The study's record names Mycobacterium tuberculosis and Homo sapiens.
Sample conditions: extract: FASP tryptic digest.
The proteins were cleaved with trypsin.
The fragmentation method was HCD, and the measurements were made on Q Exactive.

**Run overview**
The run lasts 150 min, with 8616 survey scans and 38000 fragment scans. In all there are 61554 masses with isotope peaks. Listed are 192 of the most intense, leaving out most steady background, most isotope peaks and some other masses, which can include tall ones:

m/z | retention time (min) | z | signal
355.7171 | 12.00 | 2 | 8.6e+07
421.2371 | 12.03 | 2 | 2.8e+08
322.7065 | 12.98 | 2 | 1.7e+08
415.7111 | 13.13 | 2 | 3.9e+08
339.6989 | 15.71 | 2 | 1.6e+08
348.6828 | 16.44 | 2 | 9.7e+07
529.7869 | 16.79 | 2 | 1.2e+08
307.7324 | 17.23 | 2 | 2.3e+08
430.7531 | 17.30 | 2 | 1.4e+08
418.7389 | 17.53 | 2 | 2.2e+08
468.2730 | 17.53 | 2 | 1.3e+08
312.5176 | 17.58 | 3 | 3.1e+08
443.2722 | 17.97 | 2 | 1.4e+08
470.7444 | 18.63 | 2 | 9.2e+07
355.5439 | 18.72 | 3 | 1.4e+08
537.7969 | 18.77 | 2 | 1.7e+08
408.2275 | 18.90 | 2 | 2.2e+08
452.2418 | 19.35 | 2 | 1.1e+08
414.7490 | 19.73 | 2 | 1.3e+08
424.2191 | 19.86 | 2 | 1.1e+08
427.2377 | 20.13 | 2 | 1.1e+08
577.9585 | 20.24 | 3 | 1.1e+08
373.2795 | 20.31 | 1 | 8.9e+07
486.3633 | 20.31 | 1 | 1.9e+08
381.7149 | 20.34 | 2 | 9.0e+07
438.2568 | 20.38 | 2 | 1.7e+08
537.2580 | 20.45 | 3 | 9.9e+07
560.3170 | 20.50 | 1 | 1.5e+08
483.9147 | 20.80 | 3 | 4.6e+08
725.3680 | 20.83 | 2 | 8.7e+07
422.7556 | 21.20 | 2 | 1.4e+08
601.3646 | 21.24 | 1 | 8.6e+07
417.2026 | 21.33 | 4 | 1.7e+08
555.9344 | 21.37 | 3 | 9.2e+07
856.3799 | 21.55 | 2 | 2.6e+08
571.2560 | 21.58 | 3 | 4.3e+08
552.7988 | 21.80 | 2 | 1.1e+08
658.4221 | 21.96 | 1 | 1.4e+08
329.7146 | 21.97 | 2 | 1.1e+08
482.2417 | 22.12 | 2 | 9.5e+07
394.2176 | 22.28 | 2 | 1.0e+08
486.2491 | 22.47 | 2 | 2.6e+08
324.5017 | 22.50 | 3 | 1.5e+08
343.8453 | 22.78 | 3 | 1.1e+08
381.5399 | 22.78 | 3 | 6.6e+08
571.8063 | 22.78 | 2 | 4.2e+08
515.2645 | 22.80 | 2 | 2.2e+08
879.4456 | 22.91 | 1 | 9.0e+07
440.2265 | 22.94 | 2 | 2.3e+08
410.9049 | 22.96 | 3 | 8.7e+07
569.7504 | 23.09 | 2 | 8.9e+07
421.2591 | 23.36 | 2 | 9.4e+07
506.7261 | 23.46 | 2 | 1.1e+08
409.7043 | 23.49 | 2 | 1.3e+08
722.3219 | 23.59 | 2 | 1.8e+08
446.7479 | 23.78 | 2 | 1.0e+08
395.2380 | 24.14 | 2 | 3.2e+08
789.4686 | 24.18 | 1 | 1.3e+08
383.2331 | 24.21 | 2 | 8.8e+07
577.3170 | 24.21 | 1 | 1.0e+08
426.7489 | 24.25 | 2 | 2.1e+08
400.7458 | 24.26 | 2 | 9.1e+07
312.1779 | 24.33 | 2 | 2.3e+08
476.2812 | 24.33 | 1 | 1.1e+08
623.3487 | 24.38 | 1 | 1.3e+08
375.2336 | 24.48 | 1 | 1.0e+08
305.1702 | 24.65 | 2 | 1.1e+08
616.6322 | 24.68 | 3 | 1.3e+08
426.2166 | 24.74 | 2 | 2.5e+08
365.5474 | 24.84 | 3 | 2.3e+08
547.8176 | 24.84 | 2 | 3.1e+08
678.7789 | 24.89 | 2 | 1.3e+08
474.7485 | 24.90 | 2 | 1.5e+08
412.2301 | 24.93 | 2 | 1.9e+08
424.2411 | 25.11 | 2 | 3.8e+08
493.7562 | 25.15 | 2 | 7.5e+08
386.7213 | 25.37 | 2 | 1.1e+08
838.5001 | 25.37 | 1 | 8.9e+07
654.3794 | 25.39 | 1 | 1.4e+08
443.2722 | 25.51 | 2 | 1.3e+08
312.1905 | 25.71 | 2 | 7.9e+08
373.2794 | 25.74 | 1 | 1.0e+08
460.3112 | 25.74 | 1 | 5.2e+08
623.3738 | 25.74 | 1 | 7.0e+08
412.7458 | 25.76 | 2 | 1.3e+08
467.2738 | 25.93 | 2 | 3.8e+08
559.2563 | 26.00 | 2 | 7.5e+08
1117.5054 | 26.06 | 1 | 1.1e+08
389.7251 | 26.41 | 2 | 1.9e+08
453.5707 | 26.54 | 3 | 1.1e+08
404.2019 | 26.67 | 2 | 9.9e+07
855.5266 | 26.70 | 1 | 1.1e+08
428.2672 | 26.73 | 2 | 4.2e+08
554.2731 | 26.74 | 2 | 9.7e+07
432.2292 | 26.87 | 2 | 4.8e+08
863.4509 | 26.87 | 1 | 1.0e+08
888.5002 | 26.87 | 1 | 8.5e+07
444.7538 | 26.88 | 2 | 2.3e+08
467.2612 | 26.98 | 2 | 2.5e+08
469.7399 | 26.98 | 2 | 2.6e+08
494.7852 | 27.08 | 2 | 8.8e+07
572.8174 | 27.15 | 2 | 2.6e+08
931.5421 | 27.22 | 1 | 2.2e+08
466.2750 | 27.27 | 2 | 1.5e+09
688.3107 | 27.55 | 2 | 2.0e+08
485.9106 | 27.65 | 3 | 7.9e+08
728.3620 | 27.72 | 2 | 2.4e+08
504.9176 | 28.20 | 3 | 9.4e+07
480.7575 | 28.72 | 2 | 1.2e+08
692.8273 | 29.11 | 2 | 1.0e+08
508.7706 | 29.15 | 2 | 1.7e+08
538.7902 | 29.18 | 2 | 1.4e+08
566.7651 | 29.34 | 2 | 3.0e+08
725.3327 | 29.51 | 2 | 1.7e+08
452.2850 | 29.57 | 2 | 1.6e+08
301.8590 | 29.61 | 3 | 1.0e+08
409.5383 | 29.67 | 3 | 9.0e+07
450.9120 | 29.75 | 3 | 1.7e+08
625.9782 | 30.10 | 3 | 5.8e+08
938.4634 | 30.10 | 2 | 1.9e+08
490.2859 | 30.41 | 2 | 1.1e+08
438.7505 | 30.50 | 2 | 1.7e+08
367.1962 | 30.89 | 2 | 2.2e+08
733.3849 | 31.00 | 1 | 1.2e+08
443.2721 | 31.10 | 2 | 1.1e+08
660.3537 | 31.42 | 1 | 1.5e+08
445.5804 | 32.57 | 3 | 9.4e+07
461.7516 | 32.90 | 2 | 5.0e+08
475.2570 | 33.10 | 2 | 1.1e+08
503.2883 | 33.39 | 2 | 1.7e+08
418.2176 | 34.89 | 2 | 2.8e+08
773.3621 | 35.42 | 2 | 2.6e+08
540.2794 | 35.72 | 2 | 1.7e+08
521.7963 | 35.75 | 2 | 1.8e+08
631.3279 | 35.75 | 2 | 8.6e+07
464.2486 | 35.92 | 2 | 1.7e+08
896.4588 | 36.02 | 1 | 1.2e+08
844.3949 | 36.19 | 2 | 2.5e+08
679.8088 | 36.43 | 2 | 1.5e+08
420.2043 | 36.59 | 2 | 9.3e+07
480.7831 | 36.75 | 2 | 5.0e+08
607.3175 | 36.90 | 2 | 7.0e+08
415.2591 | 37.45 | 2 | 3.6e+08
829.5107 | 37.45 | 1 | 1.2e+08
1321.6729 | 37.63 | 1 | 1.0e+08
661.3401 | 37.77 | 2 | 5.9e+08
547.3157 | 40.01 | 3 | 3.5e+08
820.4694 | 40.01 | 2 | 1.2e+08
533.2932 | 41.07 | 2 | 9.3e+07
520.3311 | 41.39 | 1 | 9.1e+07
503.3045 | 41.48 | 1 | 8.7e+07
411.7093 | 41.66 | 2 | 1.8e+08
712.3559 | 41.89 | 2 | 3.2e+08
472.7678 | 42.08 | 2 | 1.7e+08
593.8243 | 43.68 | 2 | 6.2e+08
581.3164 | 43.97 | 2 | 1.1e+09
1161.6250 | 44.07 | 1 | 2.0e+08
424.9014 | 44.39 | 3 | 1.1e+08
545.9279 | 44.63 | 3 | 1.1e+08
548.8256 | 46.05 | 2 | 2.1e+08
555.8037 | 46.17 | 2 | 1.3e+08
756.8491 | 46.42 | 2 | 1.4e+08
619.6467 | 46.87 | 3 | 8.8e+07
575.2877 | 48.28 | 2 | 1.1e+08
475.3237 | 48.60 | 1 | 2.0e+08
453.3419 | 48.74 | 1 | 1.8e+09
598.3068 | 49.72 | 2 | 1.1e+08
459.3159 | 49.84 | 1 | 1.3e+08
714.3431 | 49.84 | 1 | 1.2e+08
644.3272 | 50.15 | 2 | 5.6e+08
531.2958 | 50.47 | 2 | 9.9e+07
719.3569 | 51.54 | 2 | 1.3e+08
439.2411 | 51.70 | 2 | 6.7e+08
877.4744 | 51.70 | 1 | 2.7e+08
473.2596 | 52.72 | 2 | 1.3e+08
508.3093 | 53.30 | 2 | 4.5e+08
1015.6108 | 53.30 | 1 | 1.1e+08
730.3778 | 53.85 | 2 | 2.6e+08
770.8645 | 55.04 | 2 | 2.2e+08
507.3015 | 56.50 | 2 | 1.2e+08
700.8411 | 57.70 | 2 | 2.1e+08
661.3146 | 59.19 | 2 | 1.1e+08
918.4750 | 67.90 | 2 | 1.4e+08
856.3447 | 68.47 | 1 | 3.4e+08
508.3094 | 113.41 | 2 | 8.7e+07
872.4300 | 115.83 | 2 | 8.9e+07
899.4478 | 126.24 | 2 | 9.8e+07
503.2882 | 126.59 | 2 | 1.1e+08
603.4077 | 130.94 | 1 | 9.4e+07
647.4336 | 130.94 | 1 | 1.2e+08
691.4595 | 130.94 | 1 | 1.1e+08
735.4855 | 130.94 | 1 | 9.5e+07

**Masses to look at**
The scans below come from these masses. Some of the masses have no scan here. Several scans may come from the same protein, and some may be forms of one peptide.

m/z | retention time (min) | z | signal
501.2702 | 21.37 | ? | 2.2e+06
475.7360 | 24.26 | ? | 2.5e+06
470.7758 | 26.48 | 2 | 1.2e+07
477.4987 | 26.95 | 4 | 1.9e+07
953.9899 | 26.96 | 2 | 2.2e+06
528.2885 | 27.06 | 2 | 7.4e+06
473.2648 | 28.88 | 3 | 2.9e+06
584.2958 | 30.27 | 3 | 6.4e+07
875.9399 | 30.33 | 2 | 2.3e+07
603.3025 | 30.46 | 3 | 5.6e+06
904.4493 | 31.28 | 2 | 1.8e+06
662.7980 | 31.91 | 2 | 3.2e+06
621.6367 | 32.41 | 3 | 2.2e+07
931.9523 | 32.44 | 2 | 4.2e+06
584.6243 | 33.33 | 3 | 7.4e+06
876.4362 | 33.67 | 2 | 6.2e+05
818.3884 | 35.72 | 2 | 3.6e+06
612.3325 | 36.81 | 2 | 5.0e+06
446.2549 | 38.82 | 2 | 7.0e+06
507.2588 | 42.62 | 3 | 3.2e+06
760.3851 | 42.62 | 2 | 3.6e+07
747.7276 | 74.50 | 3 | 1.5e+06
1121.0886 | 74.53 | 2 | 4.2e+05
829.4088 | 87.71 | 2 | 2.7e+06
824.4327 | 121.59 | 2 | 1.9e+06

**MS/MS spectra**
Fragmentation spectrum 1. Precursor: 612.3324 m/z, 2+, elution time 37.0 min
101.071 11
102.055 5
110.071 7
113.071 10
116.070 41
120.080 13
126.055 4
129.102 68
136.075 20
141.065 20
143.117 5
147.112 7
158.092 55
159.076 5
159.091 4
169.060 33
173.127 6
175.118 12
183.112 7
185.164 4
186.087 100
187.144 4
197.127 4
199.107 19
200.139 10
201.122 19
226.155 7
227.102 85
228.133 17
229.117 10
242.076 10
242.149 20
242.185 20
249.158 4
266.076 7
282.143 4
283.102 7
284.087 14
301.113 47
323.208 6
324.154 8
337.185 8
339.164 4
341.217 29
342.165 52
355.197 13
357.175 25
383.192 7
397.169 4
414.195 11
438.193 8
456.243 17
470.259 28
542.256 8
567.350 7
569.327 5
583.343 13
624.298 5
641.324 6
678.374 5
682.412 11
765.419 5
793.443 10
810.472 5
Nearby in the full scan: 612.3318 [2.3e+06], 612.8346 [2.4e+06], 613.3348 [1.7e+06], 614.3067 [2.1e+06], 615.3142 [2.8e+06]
ID: NADLQVLKPEP
Estimated probability: 0.99
Annotation: imm. Q (101.07), imm. E (102.06), y1 (116.07), a2 (158.09), b2-NH3 (169.06), b2 (186.09), QV-CO internal (200.14), DL-CO internal (201.12), KP internal (226.16), y2-H2O (227.10), QV internal (228.13), DL internal (229.12), LQ internal (242.15), LK internal (242.19), b3-H2O (283.10), b3-NH3 (284.09), b3 (301.11), y3-H2O (324.15), KPE-H2O internal (337.19), LQV internal (341.22), y3 (342.17), KPE internal (355.20), DLQ internal (357.18), b4-NH3 (397.17), b4 (414.20), DLQV internal (456.24), y4 (470.26), b5 (542.26), y5 (583.34), b6-NH3 (624.30), b6 (641.32), y6 (682.41), y7-NH3 (793.44), y7 (810.47)

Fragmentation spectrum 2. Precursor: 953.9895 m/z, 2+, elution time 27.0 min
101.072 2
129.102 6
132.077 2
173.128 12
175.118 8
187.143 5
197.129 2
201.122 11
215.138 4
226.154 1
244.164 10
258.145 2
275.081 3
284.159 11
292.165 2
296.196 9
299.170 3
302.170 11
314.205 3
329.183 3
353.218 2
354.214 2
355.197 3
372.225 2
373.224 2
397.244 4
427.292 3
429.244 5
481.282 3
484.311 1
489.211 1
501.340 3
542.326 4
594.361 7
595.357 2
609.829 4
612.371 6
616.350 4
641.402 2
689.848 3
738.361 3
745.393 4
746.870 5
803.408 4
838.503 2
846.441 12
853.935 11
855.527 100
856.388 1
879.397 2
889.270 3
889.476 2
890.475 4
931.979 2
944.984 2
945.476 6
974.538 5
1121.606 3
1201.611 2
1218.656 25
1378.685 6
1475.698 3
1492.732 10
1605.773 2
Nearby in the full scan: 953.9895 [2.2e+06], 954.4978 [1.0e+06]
ID: TVTINC(cam)PFKTENAQKR
Estimated probability: 0.99
Annotation: imm. Q (101.07), a2 (173.13), y1 (175.12), TI-CO internal (187.14), TI-H2O internal (197.13), b2 (201.12), TI internal (215.14), NC(cam) internal (275.08), b3-H2O (284.16), VTI-H2O internal (296.20), b3 (302.17), VTI internal (314.21), TIN internal (329.18), PFK internal (373.22), b4-H2O (397.24), TINC(cam) internal (489.21), y10++ (609.83), y5 (616.35), y11++ (689.85), y12-NH3++ (738.36), y6 (745.39), y12++ (746.87), y13++ (803.41), y7 (846.44), y14++ (853.94), p-H2O++ (944.98), p-NH3++ (945.48), y8 (974.54), y9 (1121.61), y10 (1218.66), y11 (1378.69), y12-NH3 (1475.70), y12 (1492.73)

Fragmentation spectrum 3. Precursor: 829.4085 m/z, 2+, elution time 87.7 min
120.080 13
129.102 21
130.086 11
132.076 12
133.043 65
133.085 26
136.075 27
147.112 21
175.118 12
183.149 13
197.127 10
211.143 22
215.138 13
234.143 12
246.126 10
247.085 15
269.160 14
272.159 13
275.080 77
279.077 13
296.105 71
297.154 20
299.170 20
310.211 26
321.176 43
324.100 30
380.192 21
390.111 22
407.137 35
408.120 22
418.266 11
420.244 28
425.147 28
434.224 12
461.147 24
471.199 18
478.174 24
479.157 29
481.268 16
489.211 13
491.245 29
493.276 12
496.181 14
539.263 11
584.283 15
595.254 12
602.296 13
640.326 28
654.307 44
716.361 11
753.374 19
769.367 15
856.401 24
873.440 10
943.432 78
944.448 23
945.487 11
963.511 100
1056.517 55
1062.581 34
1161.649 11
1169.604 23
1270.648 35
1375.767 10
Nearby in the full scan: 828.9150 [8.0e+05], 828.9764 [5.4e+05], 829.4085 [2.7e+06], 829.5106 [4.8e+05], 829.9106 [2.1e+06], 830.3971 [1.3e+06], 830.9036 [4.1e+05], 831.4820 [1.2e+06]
ID: GGC(cam)ITLISSEGYVSSK
Estimated probability: 0.99
Annotation: y1-H2O (129.10), y1-NH3 (130.09), imm. C(cam) (133.04), imm. Y (136.08), y1 (147.11), y2 (234.14), a3 (247.09), b3 (275.08), y3 (321.18), y4 (420.24), b5-H2O (471.20), b5 (489.21), b6-H2O (584.28), b6 (602.30), y6 (640.33), y7 (769.37), y8 (856.40), y9 (943.43), y10 (1056.52), y11 (1169.60), y12 (1270.65)

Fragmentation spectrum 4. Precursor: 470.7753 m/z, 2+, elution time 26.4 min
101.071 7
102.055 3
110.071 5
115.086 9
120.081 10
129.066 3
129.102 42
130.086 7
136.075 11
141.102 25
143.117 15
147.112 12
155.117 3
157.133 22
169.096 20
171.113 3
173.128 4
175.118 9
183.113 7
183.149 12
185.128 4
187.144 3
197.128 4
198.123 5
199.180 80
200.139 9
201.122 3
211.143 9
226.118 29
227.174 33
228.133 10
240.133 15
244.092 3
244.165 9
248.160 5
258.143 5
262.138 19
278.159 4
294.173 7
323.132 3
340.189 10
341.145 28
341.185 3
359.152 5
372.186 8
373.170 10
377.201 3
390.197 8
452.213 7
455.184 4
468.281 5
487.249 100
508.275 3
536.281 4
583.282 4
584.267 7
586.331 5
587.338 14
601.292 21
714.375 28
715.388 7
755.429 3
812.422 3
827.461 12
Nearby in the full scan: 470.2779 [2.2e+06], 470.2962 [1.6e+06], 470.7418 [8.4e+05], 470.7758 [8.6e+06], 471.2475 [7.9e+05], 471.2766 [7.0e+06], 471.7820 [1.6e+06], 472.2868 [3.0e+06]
ID: ILLNPQDK
Estimated probability: 0.99
Annotation: imm. Q (101.07), y1-H2O (129.10), y1-NH3 (130.09), y1 (147.11), PQ-CO internal (198.12), a2 (199.18), LN-CO internal (200.14), PQ internal (226.12), b2 (227.17), LN internal (228.13), QD internal (244.09), y2 (262.14), PQD internal (341.15), y3-H2O (372.19), y3-NH3 (373.17), y3 (390.20), NPQD internal (455.18), y4 (487.25), y5-H2O (583.28), y5-NH3 (584.27), y5 (601.29), y6 (714.38), y7 (827.46)

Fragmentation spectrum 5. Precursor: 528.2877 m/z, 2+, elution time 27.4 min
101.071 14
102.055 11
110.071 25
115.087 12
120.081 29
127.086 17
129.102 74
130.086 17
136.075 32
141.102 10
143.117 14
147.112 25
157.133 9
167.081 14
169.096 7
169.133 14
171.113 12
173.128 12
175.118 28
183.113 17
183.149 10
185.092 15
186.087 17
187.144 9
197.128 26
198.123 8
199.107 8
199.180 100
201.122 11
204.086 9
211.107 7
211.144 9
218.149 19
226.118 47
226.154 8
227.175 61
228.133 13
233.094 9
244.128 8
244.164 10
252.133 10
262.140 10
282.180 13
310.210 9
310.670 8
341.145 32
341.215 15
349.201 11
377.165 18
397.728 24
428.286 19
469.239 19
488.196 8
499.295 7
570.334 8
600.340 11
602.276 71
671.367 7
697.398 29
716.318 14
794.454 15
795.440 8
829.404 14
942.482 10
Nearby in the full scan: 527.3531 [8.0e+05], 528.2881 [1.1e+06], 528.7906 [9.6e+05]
Compared with scan 4, this peptide measures about 115.02 Da heavier. Recurring here: scan 4's b2. Shifted by that mass: scan 4's y1 to 262.14 (y2 here), y2 to 377.17 (y3 here), y4 to 602.28 (y5 here), y5 to 716.32 (y6 here), y6 to 829.40 (y7 here).
ID: ILLNPQDKD
Estimated probability: 0.99
Annotation: imm. Q (101.07), a2 (199.18), b2 (227.18), y2-H2O (244.13), y2 (262.14), PQD internal (341.15), LLN internal (341.22), y3 (377.17), PQDK internal (469.24), y4-NH3 (488.20), y5 (602.28), y6 (716.32), y7 (829.40), y8 (942.48)

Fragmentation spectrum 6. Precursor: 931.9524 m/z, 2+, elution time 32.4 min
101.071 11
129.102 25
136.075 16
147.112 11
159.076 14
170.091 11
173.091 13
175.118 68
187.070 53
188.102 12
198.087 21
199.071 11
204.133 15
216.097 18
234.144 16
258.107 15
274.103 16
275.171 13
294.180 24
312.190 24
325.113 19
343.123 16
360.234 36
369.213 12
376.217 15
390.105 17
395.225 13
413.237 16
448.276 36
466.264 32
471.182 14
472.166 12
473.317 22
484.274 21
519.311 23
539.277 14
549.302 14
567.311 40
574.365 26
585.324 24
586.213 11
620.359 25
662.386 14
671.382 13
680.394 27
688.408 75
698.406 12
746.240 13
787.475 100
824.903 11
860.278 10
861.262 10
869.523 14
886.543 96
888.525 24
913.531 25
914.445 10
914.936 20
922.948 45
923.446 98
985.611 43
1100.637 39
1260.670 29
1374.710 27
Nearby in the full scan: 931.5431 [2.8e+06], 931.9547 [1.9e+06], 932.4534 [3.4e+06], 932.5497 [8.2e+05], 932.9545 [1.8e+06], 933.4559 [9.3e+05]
ID: QSSGENC(cam)DVVVNTLGKR
Estimated probability: 0.99
Annotation: a1 (101.07), GE-CO internal (159.08), y1 (175.12), GE internal (187.07), a2 (188.10), b2-H2O (198.09), b2-NH3 (199.07), b2 (216.10), SGE internal (274.10), b4-NH3 (343.12), y3 (360.23), NC(cam)D internal (390.11), DVVV internal (413.24), b5-H2O (471.18), b5-NH3 (472.17), y4 (473.32), y5 (574.37), b6-NH3 (586.21), y6-NH3 (671.38), y6 (688.41), b7-NH3 (746.24), y7 (787.48), b8-H2O (860.28), b8-NH3 (861.26), y8-NH3 (869.52), y8 (886.54), p-H2O++ (922.95), p-NH3++ (923.45), y9 (985.61), y10 (1100.64), y11 (1260.67), y12 (1374.71)

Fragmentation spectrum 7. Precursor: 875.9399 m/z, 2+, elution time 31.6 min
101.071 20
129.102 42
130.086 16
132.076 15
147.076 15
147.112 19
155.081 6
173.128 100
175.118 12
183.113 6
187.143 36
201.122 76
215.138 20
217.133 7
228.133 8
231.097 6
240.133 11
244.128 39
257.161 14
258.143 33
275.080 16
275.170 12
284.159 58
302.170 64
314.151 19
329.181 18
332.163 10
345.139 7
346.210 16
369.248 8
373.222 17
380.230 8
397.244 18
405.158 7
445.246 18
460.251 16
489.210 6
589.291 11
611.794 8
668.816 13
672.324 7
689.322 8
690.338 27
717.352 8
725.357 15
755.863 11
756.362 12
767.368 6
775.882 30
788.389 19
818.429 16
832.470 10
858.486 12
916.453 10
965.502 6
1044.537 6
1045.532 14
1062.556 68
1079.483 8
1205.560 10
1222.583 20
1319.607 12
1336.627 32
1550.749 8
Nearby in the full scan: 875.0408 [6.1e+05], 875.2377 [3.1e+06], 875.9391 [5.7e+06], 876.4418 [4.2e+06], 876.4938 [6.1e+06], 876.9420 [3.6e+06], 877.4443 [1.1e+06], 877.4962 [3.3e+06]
Compared with scan 2, the neutral mass is about 156.10 Da lighter. Recurring here: scan 2's b2 and b3. Shifted by that mass: scan 2's y5 to 460.25 (y4 here), y6 to 589.29 (y5 here), y7 to 690.34 (y6 here), y8 to 818.43 (y7 here), y9 to 965.50 (y8 here).
ID: TVTINC(cam)PFKTENAQK
Estimated probability: 0.99
Annotation: imm. Q (101.07), y1-H2O (129.10), y1-NH3 (130.09), y1 (147.11), a2 (173.13), b2-H2O (183.11), TI-CO internal (187.14), b2 (201.12), TI internal (215.14), IN internal (228.13), TE internal (231.10), y2-H2O (257.16), y2-NH3 (258.14), NC(cam) internal (275.08), y2 (275.17), b3-H2O (284.16), b3 (302.17), y3-NH3 (329.18), TEN internal (345.14), y3 (346.21), PFK internal (373.22), b4-H2O (397.24), C(cam)PF internal (405.16), y4 (460.25), TINC(cam) internal (489.21), y5 (589.29), y10++ (611.79), y11++ (668.82), y6-H2O (672.32), b6 (689.32), y6 (690.34), PFKTEN internal (717.35), y12++ (725.36), y13-NH3++ (767.37), y13++ (775.88), y7 (818.43), y8 (965.50), y9-NH3 (1045.53), y9 (1062.56), y10-NH3 (1205.56), y10 (1222.58), y11-NH3 (1319.61), y11 (1336.63), y13 (1550.75)

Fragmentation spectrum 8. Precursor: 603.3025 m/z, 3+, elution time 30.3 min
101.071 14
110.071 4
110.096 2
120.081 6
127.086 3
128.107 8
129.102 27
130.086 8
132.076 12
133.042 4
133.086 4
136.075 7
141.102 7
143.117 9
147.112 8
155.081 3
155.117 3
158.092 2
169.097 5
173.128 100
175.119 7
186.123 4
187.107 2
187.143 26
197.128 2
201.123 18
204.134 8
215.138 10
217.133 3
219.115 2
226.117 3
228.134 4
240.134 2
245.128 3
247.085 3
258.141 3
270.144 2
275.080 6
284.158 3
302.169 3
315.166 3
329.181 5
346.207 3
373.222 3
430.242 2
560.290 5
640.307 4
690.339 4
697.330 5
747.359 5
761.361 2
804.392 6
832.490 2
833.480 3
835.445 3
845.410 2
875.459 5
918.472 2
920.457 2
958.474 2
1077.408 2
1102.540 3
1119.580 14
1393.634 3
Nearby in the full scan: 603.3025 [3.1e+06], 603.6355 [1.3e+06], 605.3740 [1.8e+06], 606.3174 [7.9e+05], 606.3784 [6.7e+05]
Against scan 7, this peptide measures about 57.02 Da heavier. The peaks in common include that scan's b2, b3, y1 and y3. Shifted by that mass, divided by the ion's charge: scan 7's y6 to 747.36, y7 to 875.46, y9 to 1119.58, y10++ to 640.31, y11 to 1393.63.
ID: TVTINC(cam)PFKTE(cam)NAQK
Estimated probability: 0.55
Alternative assignments: TVTINC(cam)PFK(cam)TENAQK, probability 0.20
Annotation, assuming the first: imm. Q (101.07), imm. F (120.08), y1-H2O (129.10), y1-NH3 (130.09), imm. C(cam) (133.04), y1 (147.11), a2 (173.13), TI-CO internal (187.14), TI-H2O internal (197.13), b2 (201.12), TI internal (215.14), PF-CO internal (217.13), IN internal (228.13), PF internal (245.13), NC(cam)-CO internal (247.09), y2-NH3 (258.14), NC(cam) internal (275.08), b3-H2O (284.16), b3 (302.17), y3-NH3 (329.18), y3 (346.21), PFK internal (373.22), y9++ (560.29), y10++ (640.31), y11++ (697.33), y6 (747.36), y13++ (804.39), y14-NH3++ (845.41), y7 (875.46), y9-NH3 (1102.54), y9 (1119.58), y11 (1393.63)

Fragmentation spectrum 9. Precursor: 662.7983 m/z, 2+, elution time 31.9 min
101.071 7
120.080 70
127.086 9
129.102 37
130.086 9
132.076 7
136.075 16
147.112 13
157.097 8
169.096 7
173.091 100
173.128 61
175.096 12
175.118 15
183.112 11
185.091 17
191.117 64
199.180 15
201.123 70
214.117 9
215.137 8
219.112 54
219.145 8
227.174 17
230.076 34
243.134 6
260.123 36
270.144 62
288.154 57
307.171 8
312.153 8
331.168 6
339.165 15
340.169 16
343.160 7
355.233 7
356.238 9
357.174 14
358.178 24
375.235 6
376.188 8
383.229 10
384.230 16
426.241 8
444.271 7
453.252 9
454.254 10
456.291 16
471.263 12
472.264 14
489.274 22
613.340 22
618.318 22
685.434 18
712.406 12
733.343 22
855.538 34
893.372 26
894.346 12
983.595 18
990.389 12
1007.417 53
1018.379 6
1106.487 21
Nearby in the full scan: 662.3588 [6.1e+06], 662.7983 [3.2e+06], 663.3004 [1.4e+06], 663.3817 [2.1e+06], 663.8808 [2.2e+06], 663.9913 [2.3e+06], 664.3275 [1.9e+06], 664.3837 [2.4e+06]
ID: AFVNC(cam)DENSRL
Estimated probability: 0.99
Annotation: imm. F (120.08), a2 (191.12), b2 (219.11), y3 (375.24), y4-H2O (471.26), y4 (489.27), y5 (618.32), y6 (733.34), y7 (893.37), y8-NH3 (990.39), y8 (1007.42), y9 (1106.49)

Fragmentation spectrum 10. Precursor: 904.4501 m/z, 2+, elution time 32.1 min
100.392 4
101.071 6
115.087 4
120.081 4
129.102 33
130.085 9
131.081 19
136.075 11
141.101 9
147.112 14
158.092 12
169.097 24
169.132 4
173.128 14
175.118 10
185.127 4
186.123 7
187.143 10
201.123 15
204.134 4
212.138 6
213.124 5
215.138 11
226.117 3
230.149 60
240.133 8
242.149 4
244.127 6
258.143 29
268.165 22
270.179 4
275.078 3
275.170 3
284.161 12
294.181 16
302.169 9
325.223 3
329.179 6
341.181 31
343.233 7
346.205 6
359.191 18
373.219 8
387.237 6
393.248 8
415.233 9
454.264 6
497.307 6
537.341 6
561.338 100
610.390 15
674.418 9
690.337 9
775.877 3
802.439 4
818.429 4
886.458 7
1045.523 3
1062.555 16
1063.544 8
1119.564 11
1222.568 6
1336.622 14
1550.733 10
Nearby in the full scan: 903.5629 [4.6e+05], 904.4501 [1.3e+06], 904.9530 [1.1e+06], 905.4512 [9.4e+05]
ID: no peptide assigned

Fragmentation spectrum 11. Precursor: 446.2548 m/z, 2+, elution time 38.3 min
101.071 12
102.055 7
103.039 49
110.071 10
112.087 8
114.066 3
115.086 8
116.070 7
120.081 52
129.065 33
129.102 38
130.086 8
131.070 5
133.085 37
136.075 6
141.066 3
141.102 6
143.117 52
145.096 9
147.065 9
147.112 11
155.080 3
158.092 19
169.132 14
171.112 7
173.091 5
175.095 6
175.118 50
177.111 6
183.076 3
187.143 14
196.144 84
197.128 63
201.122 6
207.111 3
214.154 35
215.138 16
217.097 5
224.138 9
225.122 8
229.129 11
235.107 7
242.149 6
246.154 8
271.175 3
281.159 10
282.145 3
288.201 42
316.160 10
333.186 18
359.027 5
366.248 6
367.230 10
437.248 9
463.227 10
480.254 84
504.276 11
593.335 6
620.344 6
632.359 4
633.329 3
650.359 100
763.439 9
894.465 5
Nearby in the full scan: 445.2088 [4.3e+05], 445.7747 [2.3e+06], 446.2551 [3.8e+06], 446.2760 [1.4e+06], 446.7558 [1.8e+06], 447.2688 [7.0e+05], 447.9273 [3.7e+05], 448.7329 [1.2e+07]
ID: QIGIFSAR
Estimated probability: 0.99
Annotation: a1 (101.07), imm. R-NH3 (112.09), imm. F (120.08), IG-CO internal (143.12), y1-NH3 (158.09), IG internal (171.11), y1 (175.12), FS-CO internal (207.11), a2 (214.15), FS-H2O internal (217.10), b2-H2O (224.14), b2-NH3 (225.12), y2-NH3 (229.13), FS internal (235.11), b2 (242.15), y2 (246.15), a3 (271.18), b3-H2O (281.16), b3-NH3 (282.15), y3-NH3 (316.16), y3 (333.19), p-H2O++ (437.25), y4-NH3 (463.23), y4 (480.25), y5 (593.34), y6-NH3 (633.33), y6 (650.36), y7 (763.44)

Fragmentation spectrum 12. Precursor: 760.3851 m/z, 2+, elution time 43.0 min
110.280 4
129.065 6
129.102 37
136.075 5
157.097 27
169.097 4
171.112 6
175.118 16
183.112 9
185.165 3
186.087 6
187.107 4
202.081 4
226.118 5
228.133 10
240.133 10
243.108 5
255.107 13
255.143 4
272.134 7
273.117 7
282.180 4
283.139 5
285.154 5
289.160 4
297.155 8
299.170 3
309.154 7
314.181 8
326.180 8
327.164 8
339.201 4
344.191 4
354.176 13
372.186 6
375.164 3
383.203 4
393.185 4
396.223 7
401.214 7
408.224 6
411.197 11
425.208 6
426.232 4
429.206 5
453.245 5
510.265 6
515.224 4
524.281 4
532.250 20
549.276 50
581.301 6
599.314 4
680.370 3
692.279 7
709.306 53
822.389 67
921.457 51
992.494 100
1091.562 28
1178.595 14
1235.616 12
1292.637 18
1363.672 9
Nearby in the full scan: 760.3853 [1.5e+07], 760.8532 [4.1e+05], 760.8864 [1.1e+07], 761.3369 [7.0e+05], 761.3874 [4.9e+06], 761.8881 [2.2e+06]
ID: GVAGGSVAVLC(cam)PYNR
Estimated probability: 0.99
Annotation: AG internal (129.07), a2 (129.10), imm. Y (136.08), b2 (157.10), SV-H2O internal (169.10), VA internal (171.11), y1 (175.12), AGG internal (186.09), SV internal (187.11), GGS internal (202.08), b3 (228.13), y2-NH3 (272.13), AGGS internal (273.12), b4 (285.15), y2 (289.16), PYN internal (375.16), a6 (401.21), b6-H2O (411.20), b6 (429.21), b7-H2O (510.27), y4-NH3 (532.25), y4 (549.28), b8-H2O (581.30), b8 (599.31), b9-H2O (680.37), y5-NH3 (692.28), y5 (709.31), y6 (822.39), y7 (921.46), y8 (992.49), y9 (1091.56), y10 (1178.60), y11 (1235.62), y12 (1292.64), y13 (1363.67)

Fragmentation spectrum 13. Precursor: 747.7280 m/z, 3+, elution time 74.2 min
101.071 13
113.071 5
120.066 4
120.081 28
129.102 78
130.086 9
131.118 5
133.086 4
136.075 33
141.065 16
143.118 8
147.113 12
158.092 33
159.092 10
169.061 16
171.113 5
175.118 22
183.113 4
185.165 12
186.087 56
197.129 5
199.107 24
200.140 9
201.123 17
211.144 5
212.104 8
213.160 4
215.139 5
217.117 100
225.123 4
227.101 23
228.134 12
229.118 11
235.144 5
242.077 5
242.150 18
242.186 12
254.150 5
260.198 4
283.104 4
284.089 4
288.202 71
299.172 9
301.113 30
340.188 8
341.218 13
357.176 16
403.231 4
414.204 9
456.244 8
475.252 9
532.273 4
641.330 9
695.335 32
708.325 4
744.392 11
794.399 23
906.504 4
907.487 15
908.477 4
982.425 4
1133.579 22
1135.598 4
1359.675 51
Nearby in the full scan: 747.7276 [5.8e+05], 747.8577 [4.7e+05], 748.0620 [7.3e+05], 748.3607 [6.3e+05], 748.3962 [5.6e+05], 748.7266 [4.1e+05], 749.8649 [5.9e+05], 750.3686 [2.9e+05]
Against scan 1, this peptide measures about 1017.51 Da heavier. The peaks in common include scan 1's b2, b3 and b6. Shifted by that mass: that scan's y1 to 1133.58 (y9 here), y3 to 1359.68 (y11 here).
ID: NADLQVLKPEPELVYEDLR
Estimated probability: 0.99
Annotation: imm. Q (101.07), imm. Y (136.08), a2 (158.09), b2-NH3 (169.06), y1 (175.12), VL-CO internal (185.17), b2 (186.09), PE-CO internal (199.11), QV-CO internal (200.14), DL-CO internal (201.12), VL internal (213.16), PE internal (227.10), QV internal (228.13), DL internal (229.12), LQ internal (242.15), LK internal (242.19), b3-H2O (283.10), b3-NH3 (284.09), y2 (288.20), b3 (301.11), PEL internal (340.19), LQV internal (341.22), DLQ internal (357.18), y3 (403.23), DLQV internal (456.24), y4 (532.27), b6 (641.33), y5 (695.34), y12++ (744.39), y6 (794.40), y7 (907.49), y9 (1133.58), y11 (1359.68)

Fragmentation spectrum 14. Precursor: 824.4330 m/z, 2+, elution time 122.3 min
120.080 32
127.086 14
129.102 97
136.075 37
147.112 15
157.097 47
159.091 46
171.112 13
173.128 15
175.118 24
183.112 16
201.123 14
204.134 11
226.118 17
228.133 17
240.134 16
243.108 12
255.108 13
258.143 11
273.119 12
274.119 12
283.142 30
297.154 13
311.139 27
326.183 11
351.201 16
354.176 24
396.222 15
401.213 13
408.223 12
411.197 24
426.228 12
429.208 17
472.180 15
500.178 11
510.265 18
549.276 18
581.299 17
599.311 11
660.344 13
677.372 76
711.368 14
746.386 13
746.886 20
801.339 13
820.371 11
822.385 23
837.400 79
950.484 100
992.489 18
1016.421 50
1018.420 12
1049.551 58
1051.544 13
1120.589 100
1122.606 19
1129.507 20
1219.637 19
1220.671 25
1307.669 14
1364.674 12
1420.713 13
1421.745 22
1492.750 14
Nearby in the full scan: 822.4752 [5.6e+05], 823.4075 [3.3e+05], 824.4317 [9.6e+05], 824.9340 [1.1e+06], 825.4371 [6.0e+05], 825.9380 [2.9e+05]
Compared with scan 12, the neutral mass is about 128.10 Da heavier. Recurring here: scan 12's b2, b3, b6 and b8. Moved by the same mass: that scan's y4 to 677.37 (y5 here), y5 to 837.40 (y6 here), y6 to 950.48 (y7 here), y7 to 1049.55 (y8 here), y8 to 1120.59 (y9 here).
ID: GVAGGSVAVLC(cam)PYNRK
Estimated probability: 0.99
Annotation: a2 (129.10), imm. Y (136.08), y1 (147.11), b2 (157.10), VA internal (171.11), b3 (228.13), SVA-H2O internal (240.13), SVA internal (258.14), AGGS internal (273.12), LC(cam) internal (274.12), a6 (401.21), b6-H2O (411.20), b6 (429.21), b7-H2O (510.27), b8-H2O (581.30), b8 (599.31), y5-NH3 (660.34), y5 (677.37), y14++ (746.39), y14++ isotope (746.89), y6-NH3 (820.37), y6 (837.40), y7 (950.48), y8 (1049.55), y9 (1120.59)

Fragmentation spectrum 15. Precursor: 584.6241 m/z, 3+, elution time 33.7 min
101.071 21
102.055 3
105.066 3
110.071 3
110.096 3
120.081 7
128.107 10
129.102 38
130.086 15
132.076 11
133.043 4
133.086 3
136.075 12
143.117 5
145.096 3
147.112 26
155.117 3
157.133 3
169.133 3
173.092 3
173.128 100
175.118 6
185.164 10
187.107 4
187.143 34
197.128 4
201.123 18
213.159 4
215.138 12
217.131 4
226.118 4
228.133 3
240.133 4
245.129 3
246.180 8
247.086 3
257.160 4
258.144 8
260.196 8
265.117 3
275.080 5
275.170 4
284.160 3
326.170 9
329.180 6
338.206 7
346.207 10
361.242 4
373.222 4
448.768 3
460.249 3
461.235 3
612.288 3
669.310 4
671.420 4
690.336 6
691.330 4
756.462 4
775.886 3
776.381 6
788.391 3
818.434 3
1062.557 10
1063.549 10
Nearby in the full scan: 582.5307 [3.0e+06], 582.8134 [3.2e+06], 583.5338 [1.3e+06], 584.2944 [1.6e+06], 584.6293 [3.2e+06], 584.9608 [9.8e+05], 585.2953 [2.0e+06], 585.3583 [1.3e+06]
Against scan 7, the neutral mass is about 0.99 Da heavier. Recurring here: that scan's b2, y1, y2, y3, y4, y6, y7 and y9. Moved by the same mass, divided by the ion's charge: scan 7's y11++ to 669.31, y13++ to 776.38.
ID: TVTIN(deam)C(cam)PFKTENAQK
Estimated probability: 0.75
Alternative assignments: TVTINC(cam)PFKTEN(deam)AQK, probability 0.10
Annotation, assuming the first: imm. Q (101.07), imm. E (102.06), imm. F (120.08), y1-H2O (129.10), y1-NH3 (130.09), imm. C(cam) (133.04), y1 (147.11), a2 (173.13), TI-CO internal (187.14), TI-H2O internal (197.13), b2 (201.12), TI internal (215.14), PF-CO internal (217.13), PF internal (245.13), y2-H2O (257.16), y2-NH3 (258.14), y2 (275.17), b3-H2O (284.16), y3-NH3 (329.18), y3 (346.21), PFK internal (373.22), y4 (460.25), y11++ (669.31), y6 (690.34), y13++ (776.38), y7 (818.43), y9 (1062.56)

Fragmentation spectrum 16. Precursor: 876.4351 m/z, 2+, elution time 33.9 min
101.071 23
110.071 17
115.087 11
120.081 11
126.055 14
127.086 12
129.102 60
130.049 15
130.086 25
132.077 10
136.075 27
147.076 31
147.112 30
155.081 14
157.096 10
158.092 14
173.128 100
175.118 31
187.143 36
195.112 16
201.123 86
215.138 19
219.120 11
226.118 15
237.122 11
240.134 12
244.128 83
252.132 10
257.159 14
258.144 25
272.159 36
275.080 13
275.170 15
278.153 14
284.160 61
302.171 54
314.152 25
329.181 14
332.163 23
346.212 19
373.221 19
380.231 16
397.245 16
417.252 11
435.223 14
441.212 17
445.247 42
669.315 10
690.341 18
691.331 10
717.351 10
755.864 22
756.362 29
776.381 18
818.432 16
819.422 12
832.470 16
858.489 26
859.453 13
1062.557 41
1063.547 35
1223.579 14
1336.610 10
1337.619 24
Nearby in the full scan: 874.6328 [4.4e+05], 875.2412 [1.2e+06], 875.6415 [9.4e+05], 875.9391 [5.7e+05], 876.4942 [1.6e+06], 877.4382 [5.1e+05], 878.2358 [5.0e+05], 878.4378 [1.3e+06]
Relative to scan 7, the neutral mass is about 0.99 Da heavier. The peaks in common include scan 7's b2, b3, y1, y2 and y3. Moved by the same mass: that scan's y6 to 691.33, y7 to 819.42, y9 to 1063.55, y10 to 1223.58, y11 to 1337.62.
ID: TVTINC(cam)PFKTEN(deam)AQK
Estimated probability: 0.60
Alternative assignments: TVTIN(deam)C(cam)PFKTENAQK, probability 0.30
Annotation, assuming the first: imm. Q (101.07), imm. F (120.08), y1-H2O (129.10), y1-NH3 (130.09), y1 (147.11), a2 (173.13), b2 (201.12), y2-NH3 (258.14), y2 (275.17), b3-H2O (284.16), b3 (302.17), y3-NH3 (329.18), y3 (346.21), b4-H2O (397.25), y11++ (669.32), y6 (691.33), y12-NH3++ (717.35), y13++ (776.38), y7 (819.42), y9 (1063.55), y10 (1223.58), y11 (1337.62)

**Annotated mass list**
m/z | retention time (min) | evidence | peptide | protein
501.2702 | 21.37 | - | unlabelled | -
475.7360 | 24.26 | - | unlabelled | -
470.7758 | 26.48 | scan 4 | ILLNPQDK | PIGR
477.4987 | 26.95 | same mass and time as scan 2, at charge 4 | TVTINC(cam)PFKTENAQKR | PIGR
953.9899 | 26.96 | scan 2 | TVTINC(cam)PFKTENAQKR | PIGR
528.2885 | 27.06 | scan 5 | ILLNPQDKD | PIGR
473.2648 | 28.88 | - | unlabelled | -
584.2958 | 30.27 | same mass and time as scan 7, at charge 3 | TVTINC(cam)PFKTENAQK | PIGR
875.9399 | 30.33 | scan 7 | TVTINC(cam)PFKTENAQK | PIGR
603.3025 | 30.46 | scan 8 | TVTINC(cam)PFKTE(cam)NAQK (uncertain) | PIGR, if the peptide is right
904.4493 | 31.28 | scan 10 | unlabelled | -
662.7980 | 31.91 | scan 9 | AFVNC(cam)DENSRL | PIGR
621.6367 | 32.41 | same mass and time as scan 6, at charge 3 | QSSGENC(cam)DVVVNTLGKR | PIGR
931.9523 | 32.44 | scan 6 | QSSGENC(cam)DVVVNTLGKR | PIGR
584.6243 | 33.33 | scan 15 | TVTIN(deam)C(cam)PFKTENAQK (site uncertain) | PIGR
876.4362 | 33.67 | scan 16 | TVTINC(cam)PFKTEN(deam)AQK (site uncertain) | PIGR
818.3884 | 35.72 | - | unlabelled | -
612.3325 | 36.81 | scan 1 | NADLQVLKPEP | PIGR
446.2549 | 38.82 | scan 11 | QIGIFSAR | CD177
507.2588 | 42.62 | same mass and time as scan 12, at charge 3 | GVAGGSVAVLC(cam)PYNR | PIGR
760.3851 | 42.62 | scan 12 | GVAGGSVAVLC(cam)PYNR | PIGR
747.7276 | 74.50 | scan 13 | NADLQVLKPEPELVYEDLR | PIGR
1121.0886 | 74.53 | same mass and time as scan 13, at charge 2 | NADLQVLKPEPELVYEDLR | PIGR
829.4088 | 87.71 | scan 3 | GGC(cam)ITLISSEGYVSSK | PIGR
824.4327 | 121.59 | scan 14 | GVAGGSVAVLC(cam)PYNRK | PIGR

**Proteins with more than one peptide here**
- Scans 1, 2, 3, 4, 5, 6, 7, 9, 12, 13, 14, 15 and 16: 11 peptides of Polymeric immunoglobulin receptor (PIGR, P01833). These scans cover residues 62-77, 147-162, 232-250, 273-289, 297-305, 361-376 and 516-526 of its 764 residues. Scan 8 may belong here too.